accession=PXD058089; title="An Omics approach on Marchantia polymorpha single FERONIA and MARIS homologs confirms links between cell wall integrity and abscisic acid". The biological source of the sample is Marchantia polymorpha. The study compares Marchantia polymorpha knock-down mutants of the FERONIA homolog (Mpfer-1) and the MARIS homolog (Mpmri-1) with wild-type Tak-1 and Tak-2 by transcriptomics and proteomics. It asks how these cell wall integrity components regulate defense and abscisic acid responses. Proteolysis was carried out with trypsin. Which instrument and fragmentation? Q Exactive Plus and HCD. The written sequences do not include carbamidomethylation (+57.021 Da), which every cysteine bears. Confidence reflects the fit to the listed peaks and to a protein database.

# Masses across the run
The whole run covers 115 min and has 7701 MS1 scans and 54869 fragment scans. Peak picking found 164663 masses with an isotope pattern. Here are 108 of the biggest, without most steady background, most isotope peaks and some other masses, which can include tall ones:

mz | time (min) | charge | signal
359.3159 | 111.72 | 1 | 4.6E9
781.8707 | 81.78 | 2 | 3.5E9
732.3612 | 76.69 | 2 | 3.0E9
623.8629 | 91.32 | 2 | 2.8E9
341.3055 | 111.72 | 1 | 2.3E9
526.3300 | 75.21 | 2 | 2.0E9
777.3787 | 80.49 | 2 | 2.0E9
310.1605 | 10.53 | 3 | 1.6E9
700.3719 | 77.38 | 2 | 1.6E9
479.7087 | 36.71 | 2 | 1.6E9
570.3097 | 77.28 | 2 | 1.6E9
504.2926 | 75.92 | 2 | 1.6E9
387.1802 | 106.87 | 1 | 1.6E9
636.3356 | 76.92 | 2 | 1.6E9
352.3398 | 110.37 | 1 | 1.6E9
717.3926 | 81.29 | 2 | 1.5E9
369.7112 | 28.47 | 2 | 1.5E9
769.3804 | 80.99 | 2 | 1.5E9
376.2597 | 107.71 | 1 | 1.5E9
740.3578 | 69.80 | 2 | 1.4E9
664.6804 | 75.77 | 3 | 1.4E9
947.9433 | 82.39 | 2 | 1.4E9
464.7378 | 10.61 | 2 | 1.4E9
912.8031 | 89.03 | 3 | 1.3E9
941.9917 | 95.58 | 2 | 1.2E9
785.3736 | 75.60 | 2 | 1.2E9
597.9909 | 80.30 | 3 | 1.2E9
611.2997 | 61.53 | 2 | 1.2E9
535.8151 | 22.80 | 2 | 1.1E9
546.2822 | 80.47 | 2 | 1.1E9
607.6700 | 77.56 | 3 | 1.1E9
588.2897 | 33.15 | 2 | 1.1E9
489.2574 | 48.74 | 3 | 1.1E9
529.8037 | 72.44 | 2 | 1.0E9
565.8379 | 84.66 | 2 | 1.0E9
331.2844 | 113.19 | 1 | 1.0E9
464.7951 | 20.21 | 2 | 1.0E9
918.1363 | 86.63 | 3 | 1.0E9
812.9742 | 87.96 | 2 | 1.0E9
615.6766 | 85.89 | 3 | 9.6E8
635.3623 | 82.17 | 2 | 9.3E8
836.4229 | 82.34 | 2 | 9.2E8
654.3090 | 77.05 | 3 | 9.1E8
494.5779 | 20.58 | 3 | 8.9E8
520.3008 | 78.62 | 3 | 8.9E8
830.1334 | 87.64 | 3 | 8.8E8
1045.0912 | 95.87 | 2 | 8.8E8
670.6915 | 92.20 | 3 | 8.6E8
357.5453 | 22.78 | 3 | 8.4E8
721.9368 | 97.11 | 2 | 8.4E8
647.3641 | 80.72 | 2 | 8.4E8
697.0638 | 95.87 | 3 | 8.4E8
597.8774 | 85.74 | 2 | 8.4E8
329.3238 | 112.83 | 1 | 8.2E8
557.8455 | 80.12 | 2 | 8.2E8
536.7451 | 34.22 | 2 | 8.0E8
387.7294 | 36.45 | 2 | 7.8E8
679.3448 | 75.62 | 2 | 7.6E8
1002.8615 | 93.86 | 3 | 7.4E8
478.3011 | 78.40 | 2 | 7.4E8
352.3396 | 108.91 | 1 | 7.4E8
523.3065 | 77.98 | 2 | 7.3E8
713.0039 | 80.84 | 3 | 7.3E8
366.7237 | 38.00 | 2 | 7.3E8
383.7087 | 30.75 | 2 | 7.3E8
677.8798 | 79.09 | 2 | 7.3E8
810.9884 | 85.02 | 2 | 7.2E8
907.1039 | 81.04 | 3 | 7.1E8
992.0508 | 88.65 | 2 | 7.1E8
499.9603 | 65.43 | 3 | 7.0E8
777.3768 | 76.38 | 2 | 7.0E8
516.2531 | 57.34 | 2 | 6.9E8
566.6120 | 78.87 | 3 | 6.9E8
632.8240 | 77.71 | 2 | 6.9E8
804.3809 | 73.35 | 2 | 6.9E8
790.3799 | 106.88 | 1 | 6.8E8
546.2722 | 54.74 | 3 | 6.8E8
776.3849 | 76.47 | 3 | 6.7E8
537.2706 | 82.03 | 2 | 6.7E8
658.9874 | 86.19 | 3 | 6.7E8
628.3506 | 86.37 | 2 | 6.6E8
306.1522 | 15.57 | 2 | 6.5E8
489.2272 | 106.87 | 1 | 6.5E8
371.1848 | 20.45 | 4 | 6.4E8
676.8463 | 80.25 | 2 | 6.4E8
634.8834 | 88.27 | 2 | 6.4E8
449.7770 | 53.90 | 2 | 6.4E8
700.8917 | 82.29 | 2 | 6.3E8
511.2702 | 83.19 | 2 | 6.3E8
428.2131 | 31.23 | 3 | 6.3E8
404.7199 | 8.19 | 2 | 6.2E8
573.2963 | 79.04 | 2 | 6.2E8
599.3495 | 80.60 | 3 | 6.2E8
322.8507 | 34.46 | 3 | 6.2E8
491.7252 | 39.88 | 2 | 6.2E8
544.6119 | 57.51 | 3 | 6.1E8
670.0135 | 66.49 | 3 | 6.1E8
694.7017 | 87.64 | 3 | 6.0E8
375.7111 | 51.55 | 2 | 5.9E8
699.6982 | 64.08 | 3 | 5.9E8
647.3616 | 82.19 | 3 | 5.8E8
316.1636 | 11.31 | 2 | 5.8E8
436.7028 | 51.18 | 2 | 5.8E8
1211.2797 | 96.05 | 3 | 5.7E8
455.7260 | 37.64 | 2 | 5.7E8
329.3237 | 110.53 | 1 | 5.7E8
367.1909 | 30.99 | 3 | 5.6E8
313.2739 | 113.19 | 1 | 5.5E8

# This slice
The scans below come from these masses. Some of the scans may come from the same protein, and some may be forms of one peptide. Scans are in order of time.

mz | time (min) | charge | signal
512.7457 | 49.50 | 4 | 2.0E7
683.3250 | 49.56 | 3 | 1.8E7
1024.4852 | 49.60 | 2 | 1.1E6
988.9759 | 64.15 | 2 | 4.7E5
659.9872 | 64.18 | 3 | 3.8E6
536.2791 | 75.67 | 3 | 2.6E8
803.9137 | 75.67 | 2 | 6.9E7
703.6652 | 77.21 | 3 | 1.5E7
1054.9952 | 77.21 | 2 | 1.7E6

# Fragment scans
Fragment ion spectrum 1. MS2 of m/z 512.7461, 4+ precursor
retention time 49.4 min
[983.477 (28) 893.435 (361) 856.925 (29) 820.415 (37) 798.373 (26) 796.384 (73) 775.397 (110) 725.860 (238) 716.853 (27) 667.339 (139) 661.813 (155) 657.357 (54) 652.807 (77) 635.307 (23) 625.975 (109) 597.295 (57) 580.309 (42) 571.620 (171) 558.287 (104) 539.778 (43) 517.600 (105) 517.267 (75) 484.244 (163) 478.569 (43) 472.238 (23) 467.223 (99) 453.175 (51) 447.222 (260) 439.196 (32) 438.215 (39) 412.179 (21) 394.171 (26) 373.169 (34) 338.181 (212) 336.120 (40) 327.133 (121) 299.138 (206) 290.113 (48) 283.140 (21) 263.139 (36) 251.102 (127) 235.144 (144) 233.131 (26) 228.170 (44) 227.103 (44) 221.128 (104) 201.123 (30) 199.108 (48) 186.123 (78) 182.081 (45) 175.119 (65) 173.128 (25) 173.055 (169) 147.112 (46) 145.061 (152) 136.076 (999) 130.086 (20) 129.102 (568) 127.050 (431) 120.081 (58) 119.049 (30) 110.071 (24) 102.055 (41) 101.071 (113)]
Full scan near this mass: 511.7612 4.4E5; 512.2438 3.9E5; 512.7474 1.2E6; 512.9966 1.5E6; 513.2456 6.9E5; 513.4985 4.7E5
Best match: GDYYVKEDGKPESLEYR
ID confidence: near certain
Labelled peaks:
Imm-E: 102.055
Imm-Y: 136.076
a2: 145.061
b2: 173.055
internal SL-CO: 173.128
y1: 175.119
internal GK: 186.123
internal PE-CO: 199.108
internal SL: 201.123
internal PE: 227.103
internal VK: 228.170
internal YV-CO: 235.144
internal YV: 263.139
internal YY-CO: 299.138
internal YY: 327.133
b3: 336.120
y2: 338.181
internal KED: 373.169
y7-H2O++: 438.215
y7++: 447.222
y3: 467.223
internal VKED: 472.238
y12+++: 484.244
y13+++: 517.267
y13+++ 13C: 517.600
y9++: 539.778
y14+++: 571.620
y4: 580.309
y10++: 597.295
y15+++: 625.975
y11-H2O++: 652.807
y11++: 661.813
y5: 667.339
y12-H2O++: 716.853
y12++: 725.860
y13++: 775.397
y6: 796.384
y14++: 856.925
y7: 893.435

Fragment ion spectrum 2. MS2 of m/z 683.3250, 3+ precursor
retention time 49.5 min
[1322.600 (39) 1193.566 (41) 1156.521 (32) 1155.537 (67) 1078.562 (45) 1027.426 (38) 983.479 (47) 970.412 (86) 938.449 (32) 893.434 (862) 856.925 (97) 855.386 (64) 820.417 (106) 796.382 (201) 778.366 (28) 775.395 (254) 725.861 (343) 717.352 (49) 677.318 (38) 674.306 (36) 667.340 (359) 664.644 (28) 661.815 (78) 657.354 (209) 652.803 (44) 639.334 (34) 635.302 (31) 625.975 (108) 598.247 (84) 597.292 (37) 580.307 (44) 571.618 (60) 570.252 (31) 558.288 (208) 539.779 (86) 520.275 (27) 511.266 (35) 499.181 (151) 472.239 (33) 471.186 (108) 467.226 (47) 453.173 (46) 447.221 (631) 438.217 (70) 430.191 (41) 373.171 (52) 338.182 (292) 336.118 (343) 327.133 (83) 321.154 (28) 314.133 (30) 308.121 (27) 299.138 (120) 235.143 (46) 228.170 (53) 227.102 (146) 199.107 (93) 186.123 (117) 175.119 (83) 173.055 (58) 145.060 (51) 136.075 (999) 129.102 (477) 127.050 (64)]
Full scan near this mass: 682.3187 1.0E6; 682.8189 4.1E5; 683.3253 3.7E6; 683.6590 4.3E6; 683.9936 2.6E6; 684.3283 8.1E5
Same neutral mass as scan 1, at another charge and at about the same time. The peaks in common include scan 1's y9++, y10++, y11++, y12++, y13++, y14++, y14+++ and y15+++.
Best match: GDYYVKEDGKPESLEYR
ID confidence: near certain
Labelled peaks:
Imm-Y: 136.075
a2: 145.060
b2: 173.055
y1: 175.119
internal GK: 186.123
internal PE-CO: 199.107
internal PE: 227.102
internal VK: 228.170
internal YY-CO: 299.138
a3: 308.121
internal PES: 314.133
y2-NH3: 321.154
internal YY: 327.133
b3: 336.118
y2: 338.182
internal KED: 373.171
internal KEDG: 430.191
y7-H2O++: 438.217
y7++: 447.221
y3: 467.226
a4: 471.186
internal VKED: 472.239
b4: 499.181
y8++: 511.266
internal YVKE: 520.275
y9++: 539.779
a5: 570.252
y14+++: 571.618
y4: 580.307
y10++: 597.292
b5: 598.247
y15+++: 625.975
y11-H2O++: 652.803
y11++: 661.815
y5: 667.340
p-H2O+++: 677.318
y12-NH3++: 717.352
y12++: 725.861
y13++: 775.395
y6-H2O: 778.366
y6: 796.382
b7: 855.386
y14++: 856.925
y7: 893.434
y15++: 938.449
b8: 970.412
b9: 1027.426
b10: 1155.537

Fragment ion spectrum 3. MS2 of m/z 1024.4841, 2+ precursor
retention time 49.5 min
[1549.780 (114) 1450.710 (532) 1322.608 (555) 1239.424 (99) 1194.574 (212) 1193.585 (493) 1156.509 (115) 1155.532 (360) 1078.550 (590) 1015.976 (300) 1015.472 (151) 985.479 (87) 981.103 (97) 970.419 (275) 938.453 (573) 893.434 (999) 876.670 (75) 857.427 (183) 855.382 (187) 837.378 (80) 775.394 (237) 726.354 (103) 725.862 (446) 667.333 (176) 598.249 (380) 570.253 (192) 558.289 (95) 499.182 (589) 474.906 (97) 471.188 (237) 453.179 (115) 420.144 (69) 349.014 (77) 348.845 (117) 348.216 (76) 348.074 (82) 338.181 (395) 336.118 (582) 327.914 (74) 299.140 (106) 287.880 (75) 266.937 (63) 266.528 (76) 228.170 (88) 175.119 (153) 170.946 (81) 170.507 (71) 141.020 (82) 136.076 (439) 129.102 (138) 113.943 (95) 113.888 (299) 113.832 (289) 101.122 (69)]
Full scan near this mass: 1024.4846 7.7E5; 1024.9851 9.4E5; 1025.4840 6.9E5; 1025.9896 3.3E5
The same neutral mass as scan 2, at another charge and at about the same time. Shared peaks include scan 2's b10, y1, y2, y5, y7, y12++, y13++ and y15++.
Best match: GDYYVKEDGKPESLEYR
ID confidence: near certain
Labelled peaks:
Imm-Y: 136.076
y1: 175.119
internal VK: 228.170
b3: 336.118
y2: 338.181
a4: 471.188
b4: 499.182
a5: 570.253
b5: 598.249
y5: 667.333
y12++: 725.862
b6: 726.354
y13++: 775.394
b7-H2O: 837.378
b7: 855.382
y7: 893.434
y15++: 938.453
b8: 970.419
p-H2O++: 1015.472
p-NH3++: 1015.976
y9: 1078.550
b10: 1155.532
y10: 1193.585
y11: 1322.608
y12: 1450.710
y13: 1549.780

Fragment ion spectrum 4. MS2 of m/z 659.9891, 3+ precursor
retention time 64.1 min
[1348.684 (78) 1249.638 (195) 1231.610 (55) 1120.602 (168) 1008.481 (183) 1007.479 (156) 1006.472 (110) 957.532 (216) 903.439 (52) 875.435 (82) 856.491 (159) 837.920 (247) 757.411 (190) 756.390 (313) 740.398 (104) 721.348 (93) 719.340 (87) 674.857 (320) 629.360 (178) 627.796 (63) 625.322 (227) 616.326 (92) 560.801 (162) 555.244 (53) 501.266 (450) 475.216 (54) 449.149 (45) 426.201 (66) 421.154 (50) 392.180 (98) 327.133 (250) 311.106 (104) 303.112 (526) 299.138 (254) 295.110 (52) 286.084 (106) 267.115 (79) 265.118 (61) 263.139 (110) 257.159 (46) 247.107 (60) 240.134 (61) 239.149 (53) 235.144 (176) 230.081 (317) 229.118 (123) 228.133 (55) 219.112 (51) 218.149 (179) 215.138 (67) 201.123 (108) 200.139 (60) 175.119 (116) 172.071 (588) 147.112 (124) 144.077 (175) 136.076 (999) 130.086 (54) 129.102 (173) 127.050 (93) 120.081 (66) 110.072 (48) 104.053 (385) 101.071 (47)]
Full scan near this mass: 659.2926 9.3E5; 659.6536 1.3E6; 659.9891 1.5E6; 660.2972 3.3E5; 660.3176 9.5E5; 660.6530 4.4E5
Best match: NGMYYVEYTVQKPGEAK selected as M+1
ID confidence: near certain
Labelled peaks:
Imm-Q: 101.071
Imm-M: 104.053
y1-H2O: 129.102
y1-NH3: 130.086
Imm-Y: 136.076
a2: 144.077
y1: 147.112
b2: 172.071
y2-H2O: 200.139
y2-NH3: 201.123
y2: 218.149
internal VQ: 228.133
internal VE: 229.118
internal YV-CO: 235.144
internal YT-H2O: 247.107
internal QK: 257.159
internal YV: 263.139
internal YT: 265.118
internal MY-CO: 267.115
b3-NH3: 286.084
internal MY: 295.110
internal YY-CO: 299.138
b3: 303.112
internal YY: 327.133
internal YVE: 392.180
internal YYV: 426.201
b4-NH3: 449.149
y5: 501.266
internal YYVE: 555.244
y10++: 560.801
y11++: 625.322
y6: 629.360
y12++: 674.857
y7-NH3: 740.398
y13++: 756.390
y7: 757.411
y14++: 837.920
y8: 856.491
y15++: 903.439
y9: 957.532
y10: 1120.602
y11: 1249.638

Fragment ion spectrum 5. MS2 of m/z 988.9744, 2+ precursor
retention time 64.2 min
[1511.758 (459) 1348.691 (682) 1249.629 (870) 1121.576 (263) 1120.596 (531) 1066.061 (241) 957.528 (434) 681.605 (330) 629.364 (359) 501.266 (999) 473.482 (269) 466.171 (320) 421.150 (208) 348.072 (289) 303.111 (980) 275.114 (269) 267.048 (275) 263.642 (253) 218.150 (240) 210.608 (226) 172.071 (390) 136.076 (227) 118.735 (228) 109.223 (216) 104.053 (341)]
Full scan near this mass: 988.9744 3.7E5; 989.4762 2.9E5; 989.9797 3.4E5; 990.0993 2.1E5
Best match: NGMYYVEYTVQKPGEAK
ID confidence: near certain
Labelled peaks:
Imm-M: 104.053
Imm-Y: 136.076
b2: 172.071
y2: 218.150
a3: 275.114
b3: 303.111
b4: 466.171
y5: 501.266
y6: 629.364
y9: 957.528
y10: 1120.596
y11: 1249.629
y12: 1348.691
y13: 1511.758

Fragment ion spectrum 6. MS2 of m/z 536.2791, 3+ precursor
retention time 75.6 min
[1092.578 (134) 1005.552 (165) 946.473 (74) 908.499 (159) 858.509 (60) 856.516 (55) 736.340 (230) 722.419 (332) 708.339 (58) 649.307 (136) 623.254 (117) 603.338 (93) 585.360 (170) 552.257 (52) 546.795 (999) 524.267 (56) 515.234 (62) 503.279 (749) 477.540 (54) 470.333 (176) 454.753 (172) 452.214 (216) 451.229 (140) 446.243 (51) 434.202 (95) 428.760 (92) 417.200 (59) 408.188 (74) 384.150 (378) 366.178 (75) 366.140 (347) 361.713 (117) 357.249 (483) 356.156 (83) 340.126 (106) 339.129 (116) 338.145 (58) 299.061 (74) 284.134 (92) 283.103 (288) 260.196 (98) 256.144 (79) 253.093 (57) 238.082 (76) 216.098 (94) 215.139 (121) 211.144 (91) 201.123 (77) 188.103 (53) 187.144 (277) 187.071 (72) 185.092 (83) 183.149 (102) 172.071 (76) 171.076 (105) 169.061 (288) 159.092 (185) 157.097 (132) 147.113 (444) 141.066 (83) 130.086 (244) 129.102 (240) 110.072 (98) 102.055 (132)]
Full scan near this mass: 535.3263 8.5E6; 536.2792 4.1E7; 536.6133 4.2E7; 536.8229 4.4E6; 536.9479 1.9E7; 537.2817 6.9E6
Best match: EGNTISPWHDIPLK
ID confidence: near certain
Labelled peaks:
a1: 102.055
Imm-H: 110.072
y1-H2O: 129.102
y1-NH3: 130.086
y1: 147.113
internal SP-CO: 157.097
Imm-W: 159.092
b2-H2O: 169.061
internal GN: 172.071
internal IP-CO: 183.149
internal SP: 185.092
b2: 187.071
internal TI-CO: 187.144
internal NT-CO: 188.103
internal IS: 201.123
internal IP: 211.144
internal TI: 215.139
internal NT: 216.098
internal HD: 253.093
y2: 260.196
b3-H2O: 283.103
y3: 357.249
y6++: 361.713
internal HDI: 366.178
b4-H2O: 384.150
y7-NH3++: 446.243
y7++: 454.753
y4: 470.333
y8++: 503.279
y9++: 546.795
internal WHDI: 552.257
y5: 585.360
y10++: 603.338
internal PWHDI: 649.307
y6: 722.419
y7: 908.499
y8: 1005.552
y9: 1092.578

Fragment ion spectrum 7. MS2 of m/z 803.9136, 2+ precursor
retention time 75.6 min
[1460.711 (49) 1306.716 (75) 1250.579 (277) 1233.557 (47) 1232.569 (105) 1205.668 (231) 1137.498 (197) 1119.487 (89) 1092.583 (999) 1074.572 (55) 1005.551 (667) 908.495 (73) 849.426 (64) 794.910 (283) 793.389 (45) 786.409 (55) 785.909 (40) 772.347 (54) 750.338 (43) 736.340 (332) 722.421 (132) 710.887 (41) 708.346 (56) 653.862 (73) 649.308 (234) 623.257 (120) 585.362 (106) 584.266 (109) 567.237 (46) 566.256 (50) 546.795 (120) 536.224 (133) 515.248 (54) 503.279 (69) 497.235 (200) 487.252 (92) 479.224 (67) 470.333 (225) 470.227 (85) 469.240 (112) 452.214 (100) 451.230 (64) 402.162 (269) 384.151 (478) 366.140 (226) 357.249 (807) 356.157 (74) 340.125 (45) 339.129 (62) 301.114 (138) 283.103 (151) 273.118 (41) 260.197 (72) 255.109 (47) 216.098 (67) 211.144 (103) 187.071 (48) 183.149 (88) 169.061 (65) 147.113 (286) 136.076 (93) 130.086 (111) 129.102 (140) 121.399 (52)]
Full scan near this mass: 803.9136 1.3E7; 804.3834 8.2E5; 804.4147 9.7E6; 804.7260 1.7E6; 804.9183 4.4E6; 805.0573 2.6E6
The same neutral mass as scan 6, in a different charge state and at about the same time. Recurring here: that scan's y4, y5, y6, y7, y8, y8++, y9 and y9++.
Best match: EGNTISPWHDIPLK
ID confidence: near certain
Labelled peaks:
y1-H2O: 129.102
y1-NH3: 130.086
y1: 147.113
b2-H2O: 169.061
internal IP-CO: 183.149
b2: 187.071
internal IP: 211.144
internal NT: 216.098
y2: 260.197
a3: 273.118
b3-H2O: 283.103
b3: 301.114
y3: 357.249
b4-H2O: 384.151
b4: 402.162
y4: 470.333
a5: 487.252
b5-H2O: 497.235
y8++: 503.279
b5: 515.248
internal PWHD: 536.224
y9++: 546.795
b6-H2O: 584.266
y5: 585.362
internal PWHDI: 649.308
y11++: 653.862
y12++: 710.887
y6: 722.421
p-H2O++: 794.910
y7: 908.495
y8: 1005.551
y9-H2O: 1074.572
y9: 1092.583
b10-H2O: 1119.487
b10: 1137.498
y10: 1205.668
b11-H2O: 1232.569
b11-NH3: 1233.557
b11: 1250.579
y11: 1306.716
b13: 1460.711

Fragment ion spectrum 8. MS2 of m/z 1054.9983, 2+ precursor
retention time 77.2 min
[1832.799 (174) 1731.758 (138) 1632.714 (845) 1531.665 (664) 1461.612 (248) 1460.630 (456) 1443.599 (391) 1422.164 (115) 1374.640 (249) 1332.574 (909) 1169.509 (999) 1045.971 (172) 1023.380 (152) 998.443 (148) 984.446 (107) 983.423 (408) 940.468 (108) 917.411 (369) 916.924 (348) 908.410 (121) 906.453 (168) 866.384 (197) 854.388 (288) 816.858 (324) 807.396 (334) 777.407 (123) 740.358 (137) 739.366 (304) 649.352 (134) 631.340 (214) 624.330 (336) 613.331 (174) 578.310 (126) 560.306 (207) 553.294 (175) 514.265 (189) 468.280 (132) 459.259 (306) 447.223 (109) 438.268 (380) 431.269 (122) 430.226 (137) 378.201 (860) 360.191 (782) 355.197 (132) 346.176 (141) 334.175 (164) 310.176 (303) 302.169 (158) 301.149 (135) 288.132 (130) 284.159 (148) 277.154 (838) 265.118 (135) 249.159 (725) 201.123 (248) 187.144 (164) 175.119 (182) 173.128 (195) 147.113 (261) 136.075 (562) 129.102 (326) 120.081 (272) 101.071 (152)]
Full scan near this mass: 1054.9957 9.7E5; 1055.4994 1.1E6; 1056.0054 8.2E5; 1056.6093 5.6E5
Best match: LYTVTAQYWEDDADKYK
ID confidence: near certain
Labelled peaks:
Imm-Q: 101.071
y1-H2O: 129.102
Imm-Y: 136.075
y1: 147.113
internal TV-CO: 173.128
internal TV: 201.123
a2: 249.159
internal YT: 265.118
b2: 277.154
internal TVT-H2O: 284.159
internal TAQ: 301.149
internal TVT: 302.169
y2: 310.176
b3-H2O: 360.191
b3: 378.201
y3: 438.268
b4-H2O: 459.259
y4: 553.294
b5-H2O: 560.306
b5: 578.310
y5: 624.330
b6-H2O: 631.340
b6: 649.352
y6: 739.366
b7: 777.407
y13++: 816.858
y7: 854.388
y14++: 866.384
y15-NH3++: 908.410
y15++: 916.924
b8: 940.468
y8: 983.423
y16++: 998.443
p-H2O++: 1045.971
y9: 1169.509
y10: 1332.574
y11-NH3: 1443.599
y11: 1460.630
y12: 1531.665
y13: 1632.714
y14: 1731.758
y15: 1832.799

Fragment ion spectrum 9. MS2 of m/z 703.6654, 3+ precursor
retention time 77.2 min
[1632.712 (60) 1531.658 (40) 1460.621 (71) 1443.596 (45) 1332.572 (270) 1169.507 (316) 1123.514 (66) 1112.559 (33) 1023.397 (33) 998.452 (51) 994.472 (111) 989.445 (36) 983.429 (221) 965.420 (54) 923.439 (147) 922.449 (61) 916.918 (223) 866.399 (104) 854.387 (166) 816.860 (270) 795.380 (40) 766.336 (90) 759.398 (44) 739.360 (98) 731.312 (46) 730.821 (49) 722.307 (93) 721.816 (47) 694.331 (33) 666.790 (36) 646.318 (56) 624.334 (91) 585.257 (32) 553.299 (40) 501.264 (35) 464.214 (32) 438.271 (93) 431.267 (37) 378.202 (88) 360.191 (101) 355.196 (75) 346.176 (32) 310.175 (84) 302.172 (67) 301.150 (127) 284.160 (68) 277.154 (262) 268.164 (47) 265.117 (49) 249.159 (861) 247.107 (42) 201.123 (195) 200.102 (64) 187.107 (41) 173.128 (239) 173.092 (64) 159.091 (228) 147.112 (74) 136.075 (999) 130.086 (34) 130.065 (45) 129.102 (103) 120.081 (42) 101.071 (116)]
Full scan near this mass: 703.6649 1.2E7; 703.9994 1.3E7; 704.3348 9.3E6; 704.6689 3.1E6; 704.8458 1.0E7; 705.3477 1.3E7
The same neutral mass as scan 8, at another charge and at about the same time. The peaks in common include that scan's y10, y11, y12, y13, y13++, y14++, y15++ and y16++.
Best match: LYTVTAQYWEDDADKYK
ID confidence: near certain
Labelled peaks:
Imm-Q: 101.071
y1-H2O: 129.102
y1-NH3: 130.086
Imm-Y: 136.075
y1: 147.112
Imm-W: 159.091
internal TA: 173.092
internal TV-CO: 173.128
internal AQ: 200.102
internal TV: 201.123
internal YT-H2O: 247.107
a2: 249.159
internal YT: 265.117
b2: 277.154
internal TVT-H2O: 284.160
internal TAQ: 301.150
internal TVT: 302.172
y2: 310.175
b3-H2O: 360.191
b3: 378.202
y3: 438.271
internal TAQY: 464.214
y4: 553.299
y9++: 585.257
y5: 624.334
y10++: 666.790
y11-H2O++: 721.816
y11-NH3++: 722.307
y11++: 730.821
y6: 739.360
b7-H2O: 759.398
y12++: 766.336
y13++: 816.860
y7: 854.387
y14++: 866.399
y15++: 916.918
y8-H2O: 965.420
y8: 983.429
y16-H2O++: 989.445
y16++: 998.452
y9: 1169.507
y10: 1332.572
y11-NH3: 1443.596
y11: 1460.621
y12: 1531.658
y13: 1632.712

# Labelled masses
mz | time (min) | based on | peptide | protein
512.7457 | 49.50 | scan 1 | GDYYVKEDGKPESLEYR | inorganic diphosphatase (A0A176VZA4)
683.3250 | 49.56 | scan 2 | GDYYVKEDGKPESLEYR | inorganic diphosphatase (A0A176VZA4)
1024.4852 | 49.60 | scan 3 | GDYYVKEDGKPESLEYR | inorganic diphosphatase (A0A176VZA4)
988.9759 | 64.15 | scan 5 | NGMYYVEYTVQKPGEAK | inorganic diphosphatase (A0A176VZA4)
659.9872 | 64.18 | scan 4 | NGMYYVEYTVQKPGEAK selected as M+1 | inorganic diphosphatase (A0A176VZA4)
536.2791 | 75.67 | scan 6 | EGNTISPWHDIPLK | inorganic diphosphatase (A0A176VZA4)
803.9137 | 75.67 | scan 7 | EGNTISPWHDIPLK | inorganic diphosphatase (A0A176VZA4)
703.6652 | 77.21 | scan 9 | LYTVTAQYWEDDADKYK | inorganic diphosphatase (A0A176VZA4)
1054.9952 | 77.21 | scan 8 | LYTVTAQYWEDDADKYK | inorganic diphosphatase (A0A176VZA4)

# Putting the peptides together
- Scans 1, 2, 3, 4, 5, 6, 7, 8 and 9: 4 peptides of inorganic diphosphatase (AXG93_2210s1200, A0A176VZA4). These scans cover residues 230-246, 264-280, 512-528 and 535-548 of its 749 residues.